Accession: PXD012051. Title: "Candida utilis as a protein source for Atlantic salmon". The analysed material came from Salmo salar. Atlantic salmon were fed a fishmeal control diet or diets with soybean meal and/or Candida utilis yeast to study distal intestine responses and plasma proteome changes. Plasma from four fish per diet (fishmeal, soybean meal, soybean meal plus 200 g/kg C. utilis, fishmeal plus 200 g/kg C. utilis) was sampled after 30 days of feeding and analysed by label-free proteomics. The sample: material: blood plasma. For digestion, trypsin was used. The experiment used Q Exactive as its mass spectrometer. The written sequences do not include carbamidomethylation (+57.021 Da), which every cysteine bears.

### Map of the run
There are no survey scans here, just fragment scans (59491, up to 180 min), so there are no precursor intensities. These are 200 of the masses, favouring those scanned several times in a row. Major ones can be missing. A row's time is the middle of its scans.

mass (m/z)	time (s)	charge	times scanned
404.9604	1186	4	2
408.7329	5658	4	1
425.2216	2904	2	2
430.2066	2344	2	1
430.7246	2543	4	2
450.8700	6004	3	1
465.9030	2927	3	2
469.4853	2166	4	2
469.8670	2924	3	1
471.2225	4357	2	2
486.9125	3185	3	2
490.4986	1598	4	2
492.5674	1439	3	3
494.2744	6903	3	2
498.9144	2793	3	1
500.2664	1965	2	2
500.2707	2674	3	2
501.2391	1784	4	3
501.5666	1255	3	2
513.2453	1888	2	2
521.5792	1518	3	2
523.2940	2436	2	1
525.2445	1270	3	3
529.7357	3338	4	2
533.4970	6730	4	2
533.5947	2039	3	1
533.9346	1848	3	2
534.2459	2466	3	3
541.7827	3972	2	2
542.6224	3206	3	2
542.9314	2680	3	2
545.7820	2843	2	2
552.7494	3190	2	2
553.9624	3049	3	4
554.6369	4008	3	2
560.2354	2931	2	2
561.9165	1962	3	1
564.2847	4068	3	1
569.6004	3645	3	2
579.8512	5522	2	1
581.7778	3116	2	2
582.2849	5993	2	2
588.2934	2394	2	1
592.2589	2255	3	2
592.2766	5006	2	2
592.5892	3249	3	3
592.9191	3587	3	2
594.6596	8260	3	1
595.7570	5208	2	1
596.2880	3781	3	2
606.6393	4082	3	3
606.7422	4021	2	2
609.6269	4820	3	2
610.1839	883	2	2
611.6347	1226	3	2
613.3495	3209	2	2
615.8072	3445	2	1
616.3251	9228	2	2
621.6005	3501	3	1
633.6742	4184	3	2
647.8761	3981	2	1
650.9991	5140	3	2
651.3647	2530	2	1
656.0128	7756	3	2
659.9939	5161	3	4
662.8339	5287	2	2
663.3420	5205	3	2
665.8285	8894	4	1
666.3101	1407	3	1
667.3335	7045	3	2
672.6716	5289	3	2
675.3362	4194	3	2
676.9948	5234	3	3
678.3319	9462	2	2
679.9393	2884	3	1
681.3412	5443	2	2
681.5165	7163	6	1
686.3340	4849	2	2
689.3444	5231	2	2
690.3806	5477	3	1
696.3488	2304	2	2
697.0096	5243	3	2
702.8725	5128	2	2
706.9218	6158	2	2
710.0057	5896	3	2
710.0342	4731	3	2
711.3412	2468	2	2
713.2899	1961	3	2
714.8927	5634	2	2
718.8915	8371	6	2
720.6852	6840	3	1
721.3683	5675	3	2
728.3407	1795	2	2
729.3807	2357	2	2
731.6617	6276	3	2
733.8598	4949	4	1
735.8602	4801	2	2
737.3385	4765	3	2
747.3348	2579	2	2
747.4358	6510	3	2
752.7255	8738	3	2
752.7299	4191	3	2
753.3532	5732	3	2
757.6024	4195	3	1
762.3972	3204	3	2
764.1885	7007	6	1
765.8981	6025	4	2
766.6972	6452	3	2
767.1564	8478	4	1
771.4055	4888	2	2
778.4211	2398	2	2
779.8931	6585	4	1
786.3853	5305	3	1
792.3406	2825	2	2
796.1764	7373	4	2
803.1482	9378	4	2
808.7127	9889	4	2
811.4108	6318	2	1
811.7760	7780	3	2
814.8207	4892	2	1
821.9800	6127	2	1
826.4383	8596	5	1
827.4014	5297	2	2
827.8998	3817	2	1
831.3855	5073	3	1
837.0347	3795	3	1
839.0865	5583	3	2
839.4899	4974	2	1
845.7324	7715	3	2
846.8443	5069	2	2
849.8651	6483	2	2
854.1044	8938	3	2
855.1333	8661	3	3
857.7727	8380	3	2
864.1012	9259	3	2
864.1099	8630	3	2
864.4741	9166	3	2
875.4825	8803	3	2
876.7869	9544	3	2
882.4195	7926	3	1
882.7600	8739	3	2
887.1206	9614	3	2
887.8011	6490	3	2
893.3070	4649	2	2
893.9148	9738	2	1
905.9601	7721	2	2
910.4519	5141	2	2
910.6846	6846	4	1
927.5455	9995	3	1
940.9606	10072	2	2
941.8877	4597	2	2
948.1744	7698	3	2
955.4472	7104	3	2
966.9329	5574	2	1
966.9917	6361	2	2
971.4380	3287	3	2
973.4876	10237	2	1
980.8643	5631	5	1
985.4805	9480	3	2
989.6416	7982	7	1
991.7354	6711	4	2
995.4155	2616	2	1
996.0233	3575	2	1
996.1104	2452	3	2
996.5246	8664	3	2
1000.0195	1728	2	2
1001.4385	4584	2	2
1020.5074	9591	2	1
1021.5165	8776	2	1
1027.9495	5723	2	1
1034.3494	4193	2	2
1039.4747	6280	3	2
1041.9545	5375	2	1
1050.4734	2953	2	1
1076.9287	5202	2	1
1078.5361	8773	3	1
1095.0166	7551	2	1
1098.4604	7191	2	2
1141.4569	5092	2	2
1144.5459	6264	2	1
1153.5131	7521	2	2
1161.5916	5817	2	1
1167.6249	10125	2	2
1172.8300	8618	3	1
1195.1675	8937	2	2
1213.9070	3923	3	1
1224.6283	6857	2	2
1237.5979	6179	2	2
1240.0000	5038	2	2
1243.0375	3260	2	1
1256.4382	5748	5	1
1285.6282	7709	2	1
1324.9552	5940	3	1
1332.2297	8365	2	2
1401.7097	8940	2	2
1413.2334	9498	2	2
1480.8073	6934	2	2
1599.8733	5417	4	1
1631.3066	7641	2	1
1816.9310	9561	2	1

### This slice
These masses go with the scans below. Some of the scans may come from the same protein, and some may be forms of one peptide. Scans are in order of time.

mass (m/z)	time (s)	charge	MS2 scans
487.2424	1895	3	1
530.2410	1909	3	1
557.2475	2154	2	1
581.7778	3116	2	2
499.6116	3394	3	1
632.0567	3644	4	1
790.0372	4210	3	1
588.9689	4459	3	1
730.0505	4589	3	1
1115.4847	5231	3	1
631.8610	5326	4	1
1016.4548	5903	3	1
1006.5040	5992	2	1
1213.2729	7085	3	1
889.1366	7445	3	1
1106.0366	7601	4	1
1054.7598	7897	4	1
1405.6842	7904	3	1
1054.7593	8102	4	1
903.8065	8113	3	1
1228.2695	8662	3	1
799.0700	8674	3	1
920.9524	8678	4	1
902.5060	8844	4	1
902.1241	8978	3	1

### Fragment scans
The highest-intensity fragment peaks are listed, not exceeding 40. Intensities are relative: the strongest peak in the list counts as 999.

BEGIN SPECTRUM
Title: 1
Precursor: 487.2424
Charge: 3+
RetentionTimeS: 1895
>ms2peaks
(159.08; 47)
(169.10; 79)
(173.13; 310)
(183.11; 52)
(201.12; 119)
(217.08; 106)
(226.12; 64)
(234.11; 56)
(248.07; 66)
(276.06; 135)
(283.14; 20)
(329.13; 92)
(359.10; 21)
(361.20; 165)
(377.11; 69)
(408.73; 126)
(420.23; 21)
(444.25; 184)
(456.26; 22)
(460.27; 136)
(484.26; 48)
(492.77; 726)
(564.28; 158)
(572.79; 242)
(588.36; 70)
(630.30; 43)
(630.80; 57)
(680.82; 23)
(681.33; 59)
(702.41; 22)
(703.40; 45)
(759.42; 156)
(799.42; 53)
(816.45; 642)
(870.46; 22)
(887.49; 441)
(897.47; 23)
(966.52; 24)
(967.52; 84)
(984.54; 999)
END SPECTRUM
Annotated peaks: 361.20 is y2 +WR; 460.27 is y3 +V; 588.36 is y4 +K; 702.41 is y5 +N; 759.42 is y6 +G; 816.45 is y7 +G; 408.73 is y7(2+); 887.49 is y8 +A; 444.25 is y8(2+); 984.54 is y9 +P; 492.77 is y9(2+); 572.79 is y10(2+) +C; 630.30 is y11(2+) +D; 680.82 is y12(2+) +T; 201.12 is b2 +VT; 799.42 is y7-17; 870.46 is y8-17; 967.52 is y9-17; 484.26 is y9-17(2+); 564.28 is y10-17(2+); 183.11 is b2-18; 173.13 is a2; 169.10 is internal-PA; 217.08 is internal-TD; 226.12 is internal-PAG; 248.07 is internal-DC-28; 276.06 is internal-DC; 283.14 is internal-PAGG; 329.13 is internal-CPA; 359.10 is internal-TDC-18; 377.11 is internal-TDC; 630.80 is y11(2+) M+1
Plausible peptides:
- VTDCPAGGNKVWR (confident, 99%)

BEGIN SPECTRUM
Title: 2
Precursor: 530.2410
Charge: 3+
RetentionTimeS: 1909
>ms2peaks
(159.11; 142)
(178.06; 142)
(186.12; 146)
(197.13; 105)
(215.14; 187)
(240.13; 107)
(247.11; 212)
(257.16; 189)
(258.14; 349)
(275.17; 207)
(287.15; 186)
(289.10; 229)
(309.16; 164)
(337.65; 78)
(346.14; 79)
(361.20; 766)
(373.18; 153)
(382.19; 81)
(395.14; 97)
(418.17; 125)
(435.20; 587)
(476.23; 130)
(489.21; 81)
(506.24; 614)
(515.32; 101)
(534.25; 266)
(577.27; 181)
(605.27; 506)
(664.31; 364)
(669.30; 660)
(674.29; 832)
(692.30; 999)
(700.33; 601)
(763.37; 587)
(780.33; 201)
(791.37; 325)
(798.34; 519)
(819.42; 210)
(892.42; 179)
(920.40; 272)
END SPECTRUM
Annotated peaks: 275.17 is y2 +QK; 435.20 is y3 +C; 506.24 is y4 +A; 669.30 is y5 +Y; 798.34 is y6 +E; 476.23 is b4; 605.27 is b5 +E; 692.30 is b6 +S; 791.37 is b7 +V; 920.40 is b8 +E; 257.16 is y2-18; 258.14 is y2-17; 418.17 is y3-17; 489.21 is y4-17; 780.33 is y6-18; 287.15 is b2-17; 674.29 is b6-18; 337.65 is b6-18(2+); 577.27 is a5; 664.31 is a6; 763.37 is a7; 892.42 is a8; 289.10 is internal-CQ; 395.14 is internal-YAC
Plausible peptides:
- FRN(+0.98)GESVEYACQK (probable, 95%)

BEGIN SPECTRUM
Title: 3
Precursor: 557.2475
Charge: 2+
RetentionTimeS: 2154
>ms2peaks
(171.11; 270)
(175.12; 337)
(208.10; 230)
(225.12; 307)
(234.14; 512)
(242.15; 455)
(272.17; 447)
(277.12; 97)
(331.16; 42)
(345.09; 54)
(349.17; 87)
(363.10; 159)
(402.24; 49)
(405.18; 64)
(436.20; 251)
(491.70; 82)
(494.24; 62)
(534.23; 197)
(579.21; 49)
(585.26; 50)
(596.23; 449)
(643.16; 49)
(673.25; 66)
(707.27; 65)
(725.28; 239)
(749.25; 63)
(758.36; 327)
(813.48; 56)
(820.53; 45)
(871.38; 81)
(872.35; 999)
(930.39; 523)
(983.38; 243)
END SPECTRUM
Annotated peaks: 234.14 is y2 +SK; 349.17 is y3 +N(+0.98); 436.20 is y4 +S; 596.23 is y5 +C; 725.28 is y6 +E; 872.35 is y7 +F; 242.15 is b2 +LQ; 331.16 is y3-18; 579.21 is y5-17; 707.27 is y6-18; 983.38 is y8-17; 491.70 is y8-18(2+); 225.12 is b2-17; 277.12 is internal-FE; 345.09 is internal-CSN(+0.98)-18; 363.10 is internal-CSN(+0.98); 405.18 is internal-QFE
Plausible peptides:
- LQFECSN(+0.98)SK (confident, 99%)

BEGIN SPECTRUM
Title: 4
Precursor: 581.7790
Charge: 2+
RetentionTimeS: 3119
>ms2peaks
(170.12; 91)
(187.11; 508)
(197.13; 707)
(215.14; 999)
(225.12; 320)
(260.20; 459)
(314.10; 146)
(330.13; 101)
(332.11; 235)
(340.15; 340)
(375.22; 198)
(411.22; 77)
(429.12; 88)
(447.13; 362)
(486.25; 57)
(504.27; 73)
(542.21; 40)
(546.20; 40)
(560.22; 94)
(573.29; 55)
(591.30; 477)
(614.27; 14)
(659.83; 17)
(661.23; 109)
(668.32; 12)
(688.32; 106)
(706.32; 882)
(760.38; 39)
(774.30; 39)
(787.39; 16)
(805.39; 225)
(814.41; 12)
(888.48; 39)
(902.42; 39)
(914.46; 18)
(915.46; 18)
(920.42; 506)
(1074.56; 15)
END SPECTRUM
Annotated peaks: 260.20 is y2 +LK; 375.22 is y3 +D; 504.27 is y4 +E; 591.30 is y5 +S; 706.32 is y6 +D; 805.39 is y7 +V; 920.42 is y8 +D; 486.25 is y4-18; 573.29 is y5-18; 688.32 is y6-18; 787.39 is y7-18; 225.12 is b2-18; 340.15 is b3-18; 215.14 is a2; 314.10 is internal-DSE-18; 330.13 is internal-DVD; 332.11 is internal-DSE; 447.13 is internal-DSED
Plausible peptides:
- EIDVDSEDLK (confident, 99%)

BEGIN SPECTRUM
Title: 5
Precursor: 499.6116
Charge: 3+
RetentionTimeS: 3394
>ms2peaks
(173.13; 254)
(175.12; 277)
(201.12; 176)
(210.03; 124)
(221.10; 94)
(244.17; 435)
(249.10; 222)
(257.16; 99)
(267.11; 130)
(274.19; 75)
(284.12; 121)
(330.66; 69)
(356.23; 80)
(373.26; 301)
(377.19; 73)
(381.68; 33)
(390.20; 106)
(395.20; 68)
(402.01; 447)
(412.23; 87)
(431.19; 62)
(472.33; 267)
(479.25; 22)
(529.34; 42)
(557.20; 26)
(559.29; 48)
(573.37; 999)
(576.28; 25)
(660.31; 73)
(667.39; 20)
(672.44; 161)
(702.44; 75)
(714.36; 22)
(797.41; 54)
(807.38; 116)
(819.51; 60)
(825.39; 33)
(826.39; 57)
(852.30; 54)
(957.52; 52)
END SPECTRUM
Annotated peaks: 175.12 is y1 +R; 274.19 is y2 +V; 373.26 is y3 +V; 472.33 is y4 +V; 573.37 is y5 +T; 672.44 is y6 +V; 819.51 is y7 +F; 267.11 is b2 +EH; 395.20 is b3 +K; 825.39 is b7; 257.16 is y2-17; 356.23 is y3-17; 249.10 is b2-18; 377.19 is b3-18; 660.31 is b6-18; 330.66 is b6-18(2+); 807.38 is b7-18; 173.13 is internal-VT-28; 201.12 is internal-VT; 284.12 is internal-PAD; 431.19 is internal-PADF
Plausible peptides:
- EHKPADFVTVVVR (confident, 99%)

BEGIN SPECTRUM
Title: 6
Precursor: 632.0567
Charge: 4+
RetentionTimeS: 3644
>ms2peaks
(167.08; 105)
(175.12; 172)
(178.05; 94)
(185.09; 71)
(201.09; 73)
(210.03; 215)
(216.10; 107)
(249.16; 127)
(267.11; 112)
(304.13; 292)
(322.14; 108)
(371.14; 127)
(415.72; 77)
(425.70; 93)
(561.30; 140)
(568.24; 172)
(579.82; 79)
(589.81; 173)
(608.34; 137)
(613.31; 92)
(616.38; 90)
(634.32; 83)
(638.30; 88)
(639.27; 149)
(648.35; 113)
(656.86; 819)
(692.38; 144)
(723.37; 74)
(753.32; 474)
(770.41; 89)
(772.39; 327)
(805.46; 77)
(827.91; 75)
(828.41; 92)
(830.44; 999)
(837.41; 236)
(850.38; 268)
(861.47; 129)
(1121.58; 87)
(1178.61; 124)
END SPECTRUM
Annotated peaks: 175.12 is y1 +R; 579.82 is y9(2+); 608.34 is y10(2+) +G; 656.86 is y11(2+) +P; 692.38 is y12(2+) +A; 772.39 is y13(2+) +C; 267.11 is b2 +HE; 568.24 is b5 +TAE; 639.27 is b6 +A; 753.32 is b7 +N; 648.35 is y11-17(2+); 827.91 is y14-18(2+); 828.41 is y14-17(2+); 201.09 is internal-AE
Plausible peptides:
- HETAEANVECAPGPLQNEVFRR as its M+1 isotope (probable, 90%)

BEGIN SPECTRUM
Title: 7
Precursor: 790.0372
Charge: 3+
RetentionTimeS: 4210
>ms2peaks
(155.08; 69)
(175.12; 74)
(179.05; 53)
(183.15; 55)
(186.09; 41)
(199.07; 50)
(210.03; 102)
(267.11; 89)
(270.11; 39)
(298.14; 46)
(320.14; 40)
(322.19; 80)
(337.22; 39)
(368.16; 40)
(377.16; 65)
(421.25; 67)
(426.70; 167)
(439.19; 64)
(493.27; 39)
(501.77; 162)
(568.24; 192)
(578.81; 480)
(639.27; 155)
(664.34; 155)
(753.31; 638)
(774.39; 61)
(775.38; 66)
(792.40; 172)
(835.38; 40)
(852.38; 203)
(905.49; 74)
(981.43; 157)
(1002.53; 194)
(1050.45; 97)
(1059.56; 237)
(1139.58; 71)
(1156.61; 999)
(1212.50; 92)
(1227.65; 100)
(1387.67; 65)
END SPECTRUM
Annotated peaks: 175.12 is y1 +R; 322.19 is y2 +F; 421.25 is y3 +V; 664.34 is y5 +NE; 792.40 is y6 +Q; 905.49 is y7 +L; 1002.53 is y8 +P; 501.77 is y8(2+); 1059.56 is y9 +G; 1156.61 is y10 +P; 578.81 is y10(2+); 1227.65 is y11 +A; 1387.67 is y12 +C; 267.11 is b2 +HE; 368.16 is b3 +T; 439.19 is b4 +A; 568.24 is b5 +E; 639.27 is b6 +A; 320.14 is b6(2+); 753.31 is b7 +N; 377.16 is b7(2+); 852.38 is b8 +V; 426.70 is b8(2+); 981.43 is b9 +E; 1212.50 is b11 +CA; 774.39 is y6-18; 1139.58 is y10-17; 155.08 is internal-PG; 186.09 is internal-AN
Plausible peptides:
- HETAEANVECAPGPLQNEVFR (confident, 99%)

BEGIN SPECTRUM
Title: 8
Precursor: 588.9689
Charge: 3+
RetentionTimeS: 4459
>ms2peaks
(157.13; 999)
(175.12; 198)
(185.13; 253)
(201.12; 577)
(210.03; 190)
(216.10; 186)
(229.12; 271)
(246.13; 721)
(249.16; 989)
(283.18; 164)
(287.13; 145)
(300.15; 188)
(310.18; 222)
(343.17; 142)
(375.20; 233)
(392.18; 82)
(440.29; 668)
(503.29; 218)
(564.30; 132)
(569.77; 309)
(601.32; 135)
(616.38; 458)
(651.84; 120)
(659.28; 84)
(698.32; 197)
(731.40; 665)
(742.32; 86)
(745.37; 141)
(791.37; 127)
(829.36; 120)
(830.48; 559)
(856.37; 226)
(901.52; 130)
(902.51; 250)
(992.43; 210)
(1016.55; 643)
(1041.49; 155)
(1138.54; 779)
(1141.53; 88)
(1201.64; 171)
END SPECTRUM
Annotated peaks: 175.12 is y1 +R; 375.20 is y3 +AE; 503.29 is y4 +K; 616.38 is y5 +L; 731.40 is y6 +D; 830.48 is y7 +V; 1016.55 is y8 +W; 1201.64 is y10 +GQ; 601.32 is y10(2+); 651.84 is y11(2+) +T; 392.18 is b3 +YLD; 287.13 is y2-17; 564.30 is y9-17(2+); 249.16 is a2; 300.15 is internal-LDA
Plausible peptides:
- YLDATGQWVDLKAER (confident, 99%)

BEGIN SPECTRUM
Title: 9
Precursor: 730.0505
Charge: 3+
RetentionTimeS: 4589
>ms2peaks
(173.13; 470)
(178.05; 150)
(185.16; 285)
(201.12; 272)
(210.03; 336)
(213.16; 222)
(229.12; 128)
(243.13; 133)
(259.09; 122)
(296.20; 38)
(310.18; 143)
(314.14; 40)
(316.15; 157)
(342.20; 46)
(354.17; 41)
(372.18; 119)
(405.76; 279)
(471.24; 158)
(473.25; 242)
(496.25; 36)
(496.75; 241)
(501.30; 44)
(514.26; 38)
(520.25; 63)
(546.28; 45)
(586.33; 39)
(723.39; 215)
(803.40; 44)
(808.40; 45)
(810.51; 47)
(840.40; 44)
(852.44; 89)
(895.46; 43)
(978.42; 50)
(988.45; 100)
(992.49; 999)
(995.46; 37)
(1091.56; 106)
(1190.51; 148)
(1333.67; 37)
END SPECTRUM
Annotated peaks: 473.25 is y4; 586.33 is y5 +L; 723.39 is y6 +H; 992.49 is y9 +PGD; 496.75 is y9(2+); 1091.56 is y10 +V; 546.28 is y10(2+); 1333.67 is y13 +GNA; 213.16 is b2 +VL; 342.20 is b3 +E; 471.24 is b4 +E; 185.16 is a2; 173.13 is internal-VT-28; 201.12 is internal-VT; 243.13 is internal-LE; 259.09 is internal-EE; 314.14 is internal-AGNA; 354.17 is internal-LEE-18; 372.18 is internal-LEE; 520.25 is internal-PGDHL
Plausible peptides:
- VLEEIVTAGNAVPGDHLPSNR (probable, 90%)

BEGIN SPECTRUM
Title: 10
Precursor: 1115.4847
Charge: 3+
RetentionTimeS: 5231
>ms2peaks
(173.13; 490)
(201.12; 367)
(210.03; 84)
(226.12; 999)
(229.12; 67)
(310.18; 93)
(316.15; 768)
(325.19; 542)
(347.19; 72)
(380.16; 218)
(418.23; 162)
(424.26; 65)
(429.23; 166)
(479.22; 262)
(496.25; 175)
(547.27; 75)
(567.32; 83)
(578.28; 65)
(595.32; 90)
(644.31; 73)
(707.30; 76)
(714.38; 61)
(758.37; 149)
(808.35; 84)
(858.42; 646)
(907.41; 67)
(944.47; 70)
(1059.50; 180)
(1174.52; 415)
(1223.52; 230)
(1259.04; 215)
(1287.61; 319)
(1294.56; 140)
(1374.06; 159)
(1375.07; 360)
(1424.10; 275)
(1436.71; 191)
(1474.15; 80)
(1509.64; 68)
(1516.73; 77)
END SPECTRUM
Annotated peaks: 347.19 is y3 +AEK; 418.23 is y4 +A; 547.27 is y5 +E; 707.30 is y6 +C; 808.35 is y7 +T; 907.41 is y8 +V; 1509.64 is y13; 1223.52 is y21(2+); 1259.04 is y22(2+) +A; 1294.56 is y23(2+) +A; 1424.10 is y25(2+) +VC; 496.25 is b5; 595.32 is b6 +V; 380.16 is b4-17; 479.22 is b5-17; 578.28 is b6-17; 316.15 is internal-DVT; 325.19 is internal-PQV; 424.26 is internal-PQVV
Plausible peptides:
- GNPQVVCAAGGMWN(+0.98)SRFPTCEDVTCEAAEK as its M+2 isotope (probable, 90%)

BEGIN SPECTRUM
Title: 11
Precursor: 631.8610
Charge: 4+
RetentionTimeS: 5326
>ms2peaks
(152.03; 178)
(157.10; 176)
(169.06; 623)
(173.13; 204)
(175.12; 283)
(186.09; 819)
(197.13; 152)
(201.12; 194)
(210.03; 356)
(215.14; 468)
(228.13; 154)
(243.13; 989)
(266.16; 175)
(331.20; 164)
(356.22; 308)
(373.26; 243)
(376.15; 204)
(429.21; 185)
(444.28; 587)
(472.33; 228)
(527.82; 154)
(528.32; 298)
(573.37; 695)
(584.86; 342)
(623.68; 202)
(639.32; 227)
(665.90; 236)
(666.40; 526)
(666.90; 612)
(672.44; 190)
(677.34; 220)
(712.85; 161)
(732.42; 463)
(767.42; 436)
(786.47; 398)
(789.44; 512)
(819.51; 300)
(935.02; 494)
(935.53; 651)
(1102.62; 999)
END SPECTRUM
Annotated peaks: 175.12 is y1 +R; 373.26 is y3 +VV; 472.33 is y4 +V; 573.37 is y5 +T; 672.44 is y6 +V; 819.51 is y7 +F; 1102.62 is y10 +PAD; 935.02 is y16(2+); 623.68 is y16(3+); 186.09 is b2 +GQ; 169.06 is b2-17; 356.22 is internal-IEI; 639.32 is internal-PFKEH; 767.42 is internal-PFKEHK; 935.53 is y16(2+) M+1
Plausible peptides:
- GQIEIIPFKEHKPADFVTVVVR as its M+2 isotope (probable, 90%)

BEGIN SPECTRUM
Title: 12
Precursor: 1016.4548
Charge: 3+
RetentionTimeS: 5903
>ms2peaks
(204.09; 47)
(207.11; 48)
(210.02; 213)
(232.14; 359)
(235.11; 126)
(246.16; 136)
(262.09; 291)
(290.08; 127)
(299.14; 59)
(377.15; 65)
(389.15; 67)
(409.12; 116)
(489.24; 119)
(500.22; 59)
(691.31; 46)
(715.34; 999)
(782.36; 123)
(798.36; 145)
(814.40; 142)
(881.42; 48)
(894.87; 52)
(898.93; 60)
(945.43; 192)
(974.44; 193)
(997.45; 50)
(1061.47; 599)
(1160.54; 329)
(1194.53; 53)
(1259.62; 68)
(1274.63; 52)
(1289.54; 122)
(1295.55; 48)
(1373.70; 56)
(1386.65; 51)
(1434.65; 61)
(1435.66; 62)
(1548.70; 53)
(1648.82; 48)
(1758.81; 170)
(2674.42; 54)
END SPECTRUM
Annotated peaks: 232.14 is y2 +GR; 489.24 is y5 +AAD; 715.34 is y7 +PE; 814.40 is y8 +V; 974.44 is y9 +C; 1061.47 is y10 +S; 1160.54 is y11 +V; 1758.81 is y16; 262.09 is b2 +TC; 409.12 is b3 +M(+15.99); 1289.54 is b11; 894.87 is b15(2+); 290.08 is internal-CE; 389.15 is internal-CEV; 500.22 is internal-PICE
Plausible peptides:
- TCM(+15.99)VSGWSNHLPICEVVSCVPEAADGR (probable, 90%)

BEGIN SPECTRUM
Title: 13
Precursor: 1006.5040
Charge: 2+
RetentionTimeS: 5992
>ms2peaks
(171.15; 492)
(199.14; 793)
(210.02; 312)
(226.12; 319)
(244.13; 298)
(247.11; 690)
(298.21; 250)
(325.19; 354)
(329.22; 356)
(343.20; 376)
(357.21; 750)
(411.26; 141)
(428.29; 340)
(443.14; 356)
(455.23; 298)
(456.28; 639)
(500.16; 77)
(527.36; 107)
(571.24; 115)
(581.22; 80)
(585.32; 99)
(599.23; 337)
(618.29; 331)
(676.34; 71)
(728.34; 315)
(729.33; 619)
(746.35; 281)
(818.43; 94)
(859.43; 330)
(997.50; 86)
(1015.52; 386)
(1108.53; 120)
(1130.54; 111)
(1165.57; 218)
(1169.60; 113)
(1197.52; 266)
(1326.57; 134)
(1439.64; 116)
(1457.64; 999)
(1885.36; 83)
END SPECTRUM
Annotated peaks: 455.23 is y4; 618.29 is y5 +Y; 746.35 is y6 +Q; 859.43 is y7 +I; 1015.52 is y9 +GV; 1130.54 is y10 +D; 1457.64 is y13 +PDD; 729.33 is y13(2+); 199.14 is b2 +VV; 298.21 is b3 +V; 728.34 is y6-18; 1439.64 is y13-18; 171.15 is a2; 226.12 is internal-VSG-18; 244.13 is internal-VSG; 343.20 is internal-VVSG; 357.21 is internal-VSGL; 443.14 is internal-PDDD; 500.16 is internal-PDDDG; 599.23 is internal-PDDDGV
Plausible peptides:
- VVVSGLPDDDGVIQYGHEL (confident, 99%)

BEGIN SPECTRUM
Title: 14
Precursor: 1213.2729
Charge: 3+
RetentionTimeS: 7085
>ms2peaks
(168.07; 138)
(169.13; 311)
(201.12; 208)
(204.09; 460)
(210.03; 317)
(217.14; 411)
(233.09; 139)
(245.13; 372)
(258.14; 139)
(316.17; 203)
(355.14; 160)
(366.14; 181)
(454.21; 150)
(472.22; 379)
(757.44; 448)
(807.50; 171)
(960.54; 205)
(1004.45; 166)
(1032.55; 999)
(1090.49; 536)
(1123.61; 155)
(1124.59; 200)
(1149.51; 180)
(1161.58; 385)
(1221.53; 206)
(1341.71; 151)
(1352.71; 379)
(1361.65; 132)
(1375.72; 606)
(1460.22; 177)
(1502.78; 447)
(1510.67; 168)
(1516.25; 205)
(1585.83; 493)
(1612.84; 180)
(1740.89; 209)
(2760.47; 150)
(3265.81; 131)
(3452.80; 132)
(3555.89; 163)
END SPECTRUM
Annotated peaks: 1032.55 is y10; 1161.58 is y11 +E; 1375.72 is y13 +TL; 1740.89 is y16 +EHV; 1460.22 is y27(2+); 233.09 is b2 +MT; 472.22 is b5-18; 258.14 is internal-VSA
Plausible peptides:
- MTVSAVQSEGNSYLSVEIEHVTLEPGGTMTVTLR as its M+2 isotope (possible, 60%)

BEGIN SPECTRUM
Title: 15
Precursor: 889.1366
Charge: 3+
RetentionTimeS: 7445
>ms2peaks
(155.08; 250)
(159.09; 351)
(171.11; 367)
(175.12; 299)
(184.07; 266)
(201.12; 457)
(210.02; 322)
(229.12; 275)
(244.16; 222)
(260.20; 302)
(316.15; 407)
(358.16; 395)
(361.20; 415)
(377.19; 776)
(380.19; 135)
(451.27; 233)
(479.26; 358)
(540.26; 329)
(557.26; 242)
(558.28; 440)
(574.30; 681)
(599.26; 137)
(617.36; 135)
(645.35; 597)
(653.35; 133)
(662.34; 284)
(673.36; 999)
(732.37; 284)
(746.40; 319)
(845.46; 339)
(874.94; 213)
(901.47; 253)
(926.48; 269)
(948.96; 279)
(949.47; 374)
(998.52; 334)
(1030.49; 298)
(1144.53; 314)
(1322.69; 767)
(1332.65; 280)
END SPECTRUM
Annotated peaks: 260.20 is y2 +IK; 926.48 is y8; 1322.69 is y12; 201.12 is b2 +SI; 316.15 is b3 +D; 558.28 is b5 +LE; 540.26 is b5-18; 653.35 is b6-18; 358.16 is internal-DLE; 380.19 is internal-PPNA; 479.26 is internal-PPNAV; 574.30 is internal-PPPPNA; 599.26 is internal-PGLESD
Plausible peptides:
- SIDLEIPPPPNAVPGLESDTYISIK (probable, 90%)

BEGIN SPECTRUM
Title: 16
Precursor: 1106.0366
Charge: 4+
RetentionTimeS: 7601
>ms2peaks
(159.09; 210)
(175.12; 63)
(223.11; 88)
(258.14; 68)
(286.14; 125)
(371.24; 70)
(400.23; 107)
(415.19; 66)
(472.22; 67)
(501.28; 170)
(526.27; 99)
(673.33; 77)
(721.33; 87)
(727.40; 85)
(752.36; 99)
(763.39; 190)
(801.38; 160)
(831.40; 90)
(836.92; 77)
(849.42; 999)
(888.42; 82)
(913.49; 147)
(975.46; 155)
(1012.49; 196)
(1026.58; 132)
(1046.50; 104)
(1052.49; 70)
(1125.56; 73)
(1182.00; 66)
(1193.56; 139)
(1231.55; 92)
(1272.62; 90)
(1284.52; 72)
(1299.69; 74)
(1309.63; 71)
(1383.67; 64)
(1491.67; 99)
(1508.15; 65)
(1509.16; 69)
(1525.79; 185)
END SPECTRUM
Annotated peaks: 526.27 is y4; 752.36 is y6 +PE; 849.42 is y7 +P; 1012.49 is y8 +Y; 1125.56 is y9 +L; 1272.62 is y10 +F; 286.14 is b3 +DGI; 472.22 is b4 +W; 831.40 is y7-18; 1383.67 is y11-17; 258.14 is a3; 159.09 is immonium W
Plausible peptides:
- DGIWTGLITCLKPCTVDEQLM(+15.99)NTQNIQFLYPPEHQNK as its M+3 isotope (unlikely, 30%)
- DGIWTGLITCLKPCTVDEQLM(+15.99)N(+0.98)TQNIQFLYPPEHQNK as its M+2 isotope (unlikely, 10%)
- DGIWTGLITCLKPCTVDEQLM(+15.99)NTQN(+0.98)IQFLYPPEHQNK as its M+2 isotope (unlikely, 10%)
The extra dalton could be deamidation or an isotope peak.

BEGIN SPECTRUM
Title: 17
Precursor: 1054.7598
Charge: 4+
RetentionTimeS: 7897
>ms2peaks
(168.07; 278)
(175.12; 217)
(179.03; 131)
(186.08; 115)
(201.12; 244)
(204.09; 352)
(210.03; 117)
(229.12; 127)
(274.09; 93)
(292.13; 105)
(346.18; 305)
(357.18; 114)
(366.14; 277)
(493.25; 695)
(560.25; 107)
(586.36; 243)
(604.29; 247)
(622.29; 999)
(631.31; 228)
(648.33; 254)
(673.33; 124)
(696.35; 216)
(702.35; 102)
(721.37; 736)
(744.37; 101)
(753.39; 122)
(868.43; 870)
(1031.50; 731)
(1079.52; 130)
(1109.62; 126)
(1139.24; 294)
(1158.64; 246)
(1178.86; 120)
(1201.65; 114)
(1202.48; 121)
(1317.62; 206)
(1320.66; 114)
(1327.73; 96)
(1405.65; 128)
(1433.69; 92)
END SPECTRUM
Annotated peaks: 175.12 is y1 +R; 346.18 is y3 +NG; 493.25 is y4 +F; 622.29 is y5 +E; 721.37 is y6 +V; 868.43 is y7 +F; 1031.50 is y8 +Y; 1317.62 is y11 +GTQ; 648.33 is b5; 1079.52 is b9; 604.29 is b10(2+) +Q; 1320.66 is b11 +L; 696.35 is b12(2+) +A; 631.31 is b5-17; 201.12 is internal-VE-28; 229.12 is internal-VE; 292.13 is internal-YQ; 560.25 is internal-PYGNQ; 673.33 is internal-PYGNQL
Plausible peptides:
- YNEKLPYGNQLALYQILEASTAQSDSGTQYFVEFNGR as its M+1 isotope (possible, 50%)
- YNEKLPYGNQLALYQ(+0.98)ILEASTAQSDSGTQYFVEFNGR (unlikely, 20%)
- YNEKLPYGNQLALYQILEASTAQ(+0.98)SDSGTQYFVEFNGR (unlikely, 20%)
The extra dalton could be deamidation or an isotope peak.

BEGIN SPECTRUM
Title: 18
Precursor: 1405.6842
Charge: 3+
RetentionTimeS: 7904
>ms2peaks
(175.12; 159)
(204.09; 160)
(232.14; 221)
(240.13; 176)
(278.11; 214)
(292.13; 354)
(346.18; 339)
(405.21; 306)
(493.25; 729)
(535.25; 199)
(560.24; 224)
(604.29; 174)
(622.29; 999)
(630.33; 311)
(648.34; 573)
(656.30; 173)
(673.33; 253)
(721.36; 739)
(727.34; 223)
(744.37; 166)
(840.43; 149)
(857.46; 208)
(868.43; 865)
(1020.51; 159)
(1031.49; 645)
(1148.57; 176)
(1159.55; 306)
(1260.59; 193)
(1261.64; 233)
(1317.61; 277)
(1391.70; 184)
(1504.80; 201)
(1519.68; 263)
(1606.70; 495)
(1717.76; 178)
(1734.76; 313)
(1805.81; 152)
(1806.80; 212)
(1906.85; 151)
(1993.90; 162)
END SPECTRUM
Annotated peaks: 175.12 is y1 +R; 232.14 is y2 +G; 346.18 is y3 +N; 493.25 is y4 +F; 622.29 is y5 +E; 721.36 is y6 +V; 868.43 is y7 +F; 1031.49 is y8 +Y; 1159.55 is y9 +Q; 1260.59 is y10 +T; 1317.61 is y11 +G; 1519.68 is y13 +DS; 1606.70 is y14 +S; 1734.76 is y15 +Q; 1805.81 is y16 +A; 1906.85 is y17 +T; 1993.90 is y18 +S; 278.11 is b2 +YN; 535.25 is b4 +EK; 648.34 is b5 +L; 604.29 is b10(2+); 1391.70 is b12 +LA; 1504.80 is b13 +L; 1717.76 is y15-17; 630.33 is b5-18; 744.37 is b13-17(2+); 292.13 is internal-YQ; 405.21 is internal-LYQ; 560.24 is internal-PYGNQ; 673.33 is internal-PYGNQL
Plausible peptides:
- YNEKLPYGNQLALYQILEASTAQSDSGTQYFVEFNGR (confident, 99%)

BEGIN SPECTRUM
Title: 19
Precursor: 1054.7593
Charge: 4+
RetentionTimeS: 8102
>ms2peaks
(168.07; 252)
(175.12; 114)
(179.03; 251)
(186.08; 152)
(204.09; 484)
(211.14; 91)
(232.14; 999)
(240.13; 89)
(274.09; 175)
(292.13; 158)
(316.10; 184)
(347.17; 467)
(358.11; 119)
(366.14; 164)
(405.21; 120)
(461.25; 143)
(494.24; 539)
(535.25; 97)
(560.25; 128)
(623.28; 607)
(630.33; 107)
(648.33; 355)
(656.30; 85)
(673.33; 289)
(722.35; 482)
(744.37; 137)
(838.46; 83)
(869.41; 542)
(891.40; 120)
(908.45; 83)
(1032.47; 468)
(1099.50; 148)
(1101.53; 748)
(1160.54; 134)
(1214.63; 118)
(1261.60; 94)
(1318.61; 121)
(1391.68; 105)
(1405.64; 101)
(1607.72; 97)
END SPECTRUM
Against scan 18, the neutral mass is about 0.98 Da heavier. The peaks in common include that scan's b4, b5, y1 and y2. Moved by the same mass: that scan's y3 to 347.17, y4 to 494.24, y5 to 623.28, y6 to 722.35, y7 to 869.41.
Annotated peaks: 175.12 is y1 +R; 232.14 is y2 +G; 347.17 is y3 +N(+0.98); 494.24 is y4 +F; 623.28 is y5 +E; 722.35 is y6 +V; 869.41 is y7 +F; 1032.47 is y8 +Y; 1160.54 is y9 +Q; 1318.61 is y11 +GT; 1405.64 is y12 +S; 535.25 is b4; 648.33 is b5 +L; 908.45 is b7 +PY; 630.33 is b5-18; 744.37 is b13-17(2+); 211.14 is internal-LP; 292.13 is internal-YQ; 405.21 is internal-LYQ; 560.25 is internal-PYGNQ; 673.33 is internal-PYGNQL
Plausible peptides:
- YNEKLPYGNQLALYQILEASTAQSDSGTQYFVEFN(+0.98)GR (probable, 90%)

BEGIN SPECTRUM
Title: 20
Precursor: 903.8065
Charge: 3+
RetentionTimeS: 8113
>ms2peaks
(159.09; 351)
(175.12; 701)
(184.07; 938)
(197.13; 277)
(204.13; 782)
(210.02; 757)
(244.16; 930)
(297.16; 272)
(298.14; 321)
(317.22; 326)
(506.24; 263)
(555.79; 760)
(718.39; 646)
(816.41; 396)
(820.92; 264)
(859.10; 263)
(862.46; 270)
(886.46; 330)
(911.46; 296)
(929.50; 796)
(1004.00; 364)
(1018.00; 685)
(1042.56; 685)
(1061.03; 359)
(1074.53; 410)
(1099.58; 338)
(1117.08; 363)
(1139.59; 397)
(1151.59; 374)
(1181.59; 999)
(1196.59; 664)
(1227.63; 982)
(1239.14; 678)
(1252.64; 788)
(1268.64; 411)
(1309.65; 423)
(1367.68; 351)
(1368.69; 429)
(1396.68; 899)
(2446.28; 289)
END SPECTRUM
Annotated peaks: 175.12 is y1 +R; 506.24 is y4 +EAM; 718.39 is y6 +IV; 1181.59 is y10; 1252.64 is y11 +A; 1309.65 is y12 +G; 1396.68 is y13 +S; 816.41 is b9; 929.50 is b10 +L; 1042.56 is b11 +I; 1099.58 is b12 +G
Plausible peptides:
- LPGTSTSATLIGLTSGASYNVIVEAMR (probable, 90%)

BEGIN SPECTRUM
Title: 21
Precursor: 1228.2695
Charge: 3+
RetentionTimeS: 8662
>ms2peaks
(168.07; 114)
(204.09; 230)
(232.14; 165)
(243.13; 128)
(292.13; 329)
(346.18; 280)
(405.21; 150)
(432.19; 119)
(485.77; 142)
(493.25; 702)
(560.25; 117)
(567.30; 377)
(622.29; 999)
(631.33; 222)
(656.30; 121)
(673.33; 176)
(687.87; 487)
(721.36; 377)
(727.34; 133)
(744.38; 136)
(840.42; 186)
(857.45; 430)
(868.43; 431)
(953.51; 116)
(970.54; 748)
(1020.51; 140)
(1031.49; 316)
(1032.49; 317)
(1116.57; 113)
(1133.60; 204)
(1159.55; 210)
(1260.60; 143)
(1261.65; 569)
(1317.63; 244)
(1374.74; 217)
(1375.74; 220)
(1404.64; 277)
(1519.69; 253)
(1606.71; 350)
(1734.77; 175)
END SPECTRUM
Annotated peaks: 232.14 is y2 +GR; 346.18 is y3 +N; 493.25 is y4 +F; 622.29 is y5 +E; 721.36 is y6 +V; 868.43 is y7 +F; 1031.49 is y8 +Y; 1159.55 is y9 +Q; 1260.60 is y10 +T; 1317.63 is y11 +G; 1404.64 is y12 +S; 1519.69 is y13 +D; 1606.71 is y14 +S; 1734.77 is y15 +Q; 673.33 is b6; 857.45 is b8 +LA; 970.54 is b9 +L; 1133.60 is b10 +Y; 1261.65 is b11 +Q; 1374.74 is b12 +I; 656.30 is b6-17; 840.42 is b8-17; 953.51 is b9-17; 1116.57 is b10-17; 243.13 is internal-LE; 292.13 is internal-YQ; 405.21 is internal-LYQ; 432.19 is internal-PYGN; 560.25 is internal-PYGNQ; 1032.49 is y8 M+1; 1375.74 is b12 M+1
Plausible peptides:
- LPYGNQLALYQILEASTAQSDSGTQYFVEFNGR as its M+2 isotope (confident, 98%)

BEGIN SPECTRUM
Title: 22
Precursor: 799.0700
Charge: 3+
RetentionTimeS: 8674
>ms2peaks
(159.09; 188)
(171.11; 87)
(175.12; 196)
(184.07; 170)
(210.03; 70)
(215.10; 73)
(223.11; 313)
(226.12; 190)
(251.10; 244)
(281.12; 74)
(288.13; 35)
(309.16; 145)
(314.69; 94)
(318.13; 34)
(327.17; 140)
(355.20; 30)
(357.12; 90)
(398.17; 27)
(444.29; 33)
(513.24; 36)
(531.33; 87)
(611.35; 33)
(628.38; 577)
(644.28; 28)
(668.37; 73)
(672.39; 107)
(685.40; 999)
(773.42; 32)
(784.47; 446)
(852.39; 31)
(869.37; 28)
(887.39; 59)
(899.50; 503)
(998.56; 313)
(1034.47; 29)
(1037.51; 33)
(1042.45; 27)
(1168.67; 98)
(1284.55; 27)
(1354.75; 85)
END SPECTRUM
Annotated peaks: 175.12 is y1 +R; 444.29 is y4 +GLV; 531.33 is y5 +S; 628.38 is y6 +P; 314.69 is y6(2+); 685.40 is y7 +G; 784.47 is y8 +V; 899.50 is y9 +D; 998.56 is y10 +V; 1168.67 is y12 +GI; 1354.75 is y13 +W; 251.10 is b2 +SY; 398.17 is b3 +F; 1284.55 is b10; 611.35 is y6-17; 668.37 is y7-17; 223.11 is a2; 171.11 is internal-GI; 215.10 is internal-VD; 226.12 is internal-PQ; 288.13 is internal-TW; 309.16 is internal-PQT-18; 318.13 is internal-WM; 327.17 is internal-PQT; 355.20 is internal-PSGL; 513.24 is internal-PQTW; 644.28 is internal-PQTWM; 159.09 is immonium W
Plausible peptides:
- SYFPQTWMWGIVDVGPSGLVR (confident, 99%)

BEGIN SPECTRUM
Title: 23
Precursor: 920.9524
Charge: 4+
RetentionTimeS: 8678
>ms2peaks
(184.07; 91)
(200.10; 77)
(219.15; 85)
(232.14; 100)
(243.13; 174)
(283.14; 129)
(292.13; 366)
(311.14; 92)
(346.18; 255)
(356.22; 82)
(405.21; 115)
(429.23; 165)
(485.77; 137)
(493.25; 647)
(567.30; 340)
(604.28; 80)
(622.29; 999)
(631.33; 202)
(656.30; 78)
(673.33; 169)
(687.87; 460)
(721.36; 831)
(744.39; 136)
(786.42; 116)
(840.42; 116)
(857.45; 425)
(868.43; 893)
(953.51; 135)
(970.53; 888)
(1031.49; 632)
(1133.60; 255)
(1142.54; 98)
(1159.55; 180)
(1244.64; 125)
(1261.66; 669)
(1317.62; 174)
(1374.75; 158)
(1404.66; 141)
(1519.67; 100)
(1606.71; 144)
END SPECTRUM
Compared with scan 18, this peptide measures about 534.25 Da lighter. Recurring here: that scan's y5, y6, y7, y8, y9, y11, y13 and y14. Moved by the same mass: scan 18's b12 to 857.45 (b8 here), b13 to 970.53 (b9 here).
Annotated peaks: 232.14 is y2 +GR; 346.18 is y3 +N; 493.25 is y4 +F; 622.29 is y5 +E; 721.36 is y6 +V; 868.43 is y7 +F; 1031.49 is y8 +Y; 1159.55 is y9 +Q; 1317.62 is y11 +GT; 1404.66 is y12 +S; 1519.67 is y13 +D; 1606.71 is y14 +S; 673.33 is b6; 786.42 is b7 +L; 857.45 is b8 +A; 970.53 is b9 +L; 1133.60 is b10 +Y; 1261.66 is b11 +Q; 1374.75 is b12 +I; 604.28 is y5-18; 1142.54 is y9-17; 656.30 is b6-17; 840.42 is b8-17; 953.51 is b9-17; 200.10 is internal-AQ; 243.13 is internal-LE; 283.14 is internal-YF-28; 292.13 is internal-YQ; 311.14 is internal-YF; 356.22 is internal-ILE; 405.21 is internal-LYQ
Plausible peptides:
- LPYGNQLALYQILEASTAQSDSGTQYFVEFNGR (confident, 98%)

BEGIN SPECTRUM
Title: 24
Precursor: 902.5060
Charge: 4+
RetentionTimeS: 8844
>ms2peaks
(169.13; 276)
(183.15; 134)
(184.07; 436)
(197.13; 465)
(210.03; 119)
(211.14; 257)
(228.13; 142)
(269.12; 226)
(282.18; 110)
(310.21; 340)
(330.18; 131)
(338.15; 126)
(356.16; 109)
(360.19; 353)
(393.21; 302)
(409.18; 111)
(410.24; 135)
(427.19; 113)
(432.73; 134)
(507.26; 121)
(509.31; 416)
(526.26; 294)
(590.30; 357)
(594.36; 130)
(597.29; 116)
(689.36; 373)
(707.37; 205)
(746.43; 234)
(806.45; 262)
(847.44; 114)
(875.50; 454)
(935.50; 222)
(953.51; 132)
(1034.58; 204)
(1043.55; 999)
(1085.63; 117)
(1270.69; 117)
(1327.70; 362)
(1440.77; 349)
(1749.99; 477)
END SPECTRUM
Annotated peaks: 597.29 is y5; 1043.55 is y9; 1270.69 is y11 +NI; 1327.70 is y12 +G; 1440.77 is y13 +I; 1749.99 is y16 +PLV; 875.50 is y16(2+); 228.13 is b2 +QV; 953.51 is b10; 393.21 is y3-18; 410.24 is b4-18; 509.31 is b5-18; 935.50 is b10-18; 1034.58 is b11-18; 169.13 is internal-VP-28; 183.15 is internal-PL-28; 197.13 is internal-VP; 211.14 is internal-PL; 269.12 is internal-PGN; 310.21 is internal-VPL; 356.16 is internal-PGNS; 360.19 is internal-PVY; 427.19 is internal-PGNSA; 507.26 is internal-PVYF
Plausible peptides:
- QVVTVPGNSAVPVYFTVVPLVIGNIPIHVDAYTK (possible, 60%)

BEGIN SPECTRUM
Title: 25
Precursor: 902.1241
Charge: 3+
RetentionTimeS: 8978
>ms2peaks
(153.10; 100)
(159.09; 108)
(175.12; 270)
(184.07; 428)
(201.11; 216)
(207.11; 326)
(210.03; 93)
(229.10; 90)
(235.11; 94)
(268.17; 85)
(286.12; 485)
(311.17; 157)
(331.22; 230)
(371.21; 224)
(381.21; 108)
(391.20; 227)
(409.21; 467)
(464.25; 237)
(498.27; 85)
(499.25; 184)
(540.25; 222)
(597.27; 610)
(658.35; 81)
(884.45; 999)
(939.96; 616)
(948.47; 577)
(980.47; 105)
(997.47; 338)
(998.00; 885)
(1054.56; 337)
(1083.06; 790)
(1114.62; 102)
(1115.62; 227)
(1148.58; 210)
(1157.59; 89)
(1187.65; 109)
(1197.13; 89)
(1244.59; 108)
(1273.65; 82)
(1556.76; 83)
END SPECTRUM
Annotated peaks: 175.12 is y1 +R; 331.22 is y2 +R; 997.47 is y7; 499.25 is y7(2+); 884.45 is y15(2+); 948.47 is y16(2+) +Q; 998.00 is y17(2+) +V; 1054.56 is y18(2+) +L; 1083.06 is y19(2+) +G; 1148.58 is y20(2+) +M; 409.21 is b4; 540.25 is b5 +M; 597.27 is b6 +G; 980.47 is y7-17; 939.96 is y16-17(2+); 207.11 is b2-18; 391.20 is b4-18; 381.21 is a4; 201.11 is internal-PM-28; 229.10 is internal-PM; 286.12 is internal-PMG; 311.17 is internal-PAAA; 498.27 is internal-PMGLV
Plausible peptides:
- (-17.03)-QISPMGLVQPAAAVVFDYYNPERR (probable, 90%)

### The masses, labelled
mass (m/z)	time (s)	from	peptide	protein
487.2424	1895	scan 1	VTDCPAGGNKVWR	Kininogen-1 (A0A1S3T6N2)
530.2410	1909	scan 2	FRN(+0.98)GESVEYACQK	cfhl5
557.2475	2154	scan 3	LQFECSN(+0.98)SK	cfhl5
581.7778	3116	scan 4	EIDVDSEDLK	Kininogen-1 (A0A1S3T6N2)
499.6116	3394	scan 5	EHKPADFVTVVVR	Complement C4 (A0A1S3T028)
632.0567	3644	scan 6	HETAEANVECAPGPLQNEVFRR as its M+1 isotope	Kininogen-1 (A0A1S3T6N2)
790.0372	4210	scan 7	HETAEANVECAPGPLQNEVFR	Kininogen-1 (A0A1S3T6N2)
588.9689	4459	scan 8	YLDATGQWVDLKAER	Complement C4 (A0A1S3T028)
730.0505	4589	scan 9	VLEEIVTAGNAVPGDHLPSNR	fn1a
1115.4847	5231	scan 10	GNPQVVCAAGGMWN(+0.98)SRFPTCEDVTCEAAEK as its M+2 isotope	cfhl5
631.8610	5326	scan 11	GQIEIIPFKEHKPADFVTVVVR as its M+2 isotope	Complement C4 (A0A1S3T028)
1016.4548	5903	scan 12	TCM(+15.99)VSGWSNHLPICEVVSCVPEAADGR	cfhl5
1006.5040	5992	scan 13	VVVSGLPDDDGVIQYGHEL	cfhl5
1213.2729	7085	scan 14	MTVSAVQSEGNSYLSVEIEHVTLEPGGTMTVTLR as its M+2 isotope (uncertain)	Complement C4 (A0A1S3T028), if the peptide is right
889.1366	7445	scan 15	SIDLEIPPPPNAVPGLESDTYISIK	Complement C4 (A0A1S3T028)
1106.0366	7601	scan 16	DGIWTGLITCLKPCTVDEQLM(+15.99)NTQNIQFLYPPEHQNK as its M+3 isotope (only a guess)	cfhl5, if the peptide is right
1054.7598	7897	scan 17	YNEKLPYGNQLALYQILEASTAQSDSGTQYFVEFNGR as its M+1 isotope (uncertain)	Kininogen-1 (A0A1S3T6N2)
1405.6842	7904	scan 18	YNEKLPYGNQLALYQILEASTAQSDSGTQYFVEFNGR	Kininogen-1 (A0A1S3T6N2)
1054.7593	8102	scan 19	YNEKLPYGNQLALYQILEASTAQSDSGTQYFVEFN(+0.98)GR	Kininogen-1 (A0A1S3T6N2)
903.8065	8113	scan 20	LPGTSTSATLIGLTSGASYNVIVEAMR	fn1a
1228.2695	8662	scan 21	LPYGNQLALYQILEASTAQSDSGTQYFVEFNGR as its M+2 isotope	Kininogen-1 (A0A1S3T6N2)
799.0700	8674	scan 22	SYFPQTWMWGIVDVGPSGLVR	Complement C4 (A0A1S3T028)
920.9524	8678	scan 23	LPYGNQLALYQILEASTAQSDSGTQYFVEFNGR	Kininogen-1 (A0A1S3T6N2)
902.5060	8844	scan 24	QVVTVPGNSAVPVYFTVVPLVIGNIPIHVDAYTK (uncertain)	Complement C4 (A0A1S3T028), if the peptide is right
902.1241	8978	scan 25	(-17.03)-QISPMGLVQPAAAVVFDYYNPERR	Complement C4 (A0A1S3T028)

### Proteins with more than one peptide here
- Scans 1, 4, 6, 7, 17, 18, 19, 21 and 23: 6 peptides of Kininogen-1 (LOC106613935, A0A1S3T6N2). These scans cover residues 50-99, 153-162 and 246-267 of its 371 residues.
- Scans 2, 3, 10, 12 and 13: 5 peptides of Complement factor H (cfhl5, A0ABM3CBB4). These scans cover residues 146-191, 204-233, 253-261 and 311-323 of its 415 residues. Scan 16 may belong here too.
- Scans 5, 8, 11, 15, 22 and 25: 6 peptides of Complement C4 (LOC106612870, A0A1S3T028). These scans cover residues 562-583, 772-792, 951-975, 1019-1033 and 1516-1539 of its 1719 residues. Scans 14 and 24 may belong here too.
- Scans 9 and 20: 2 peptides of Fibronectin (fn1a, A0ABM3DPW9). These scans cover residues 2782-2808 and 2815-2835 of its 3021 residues.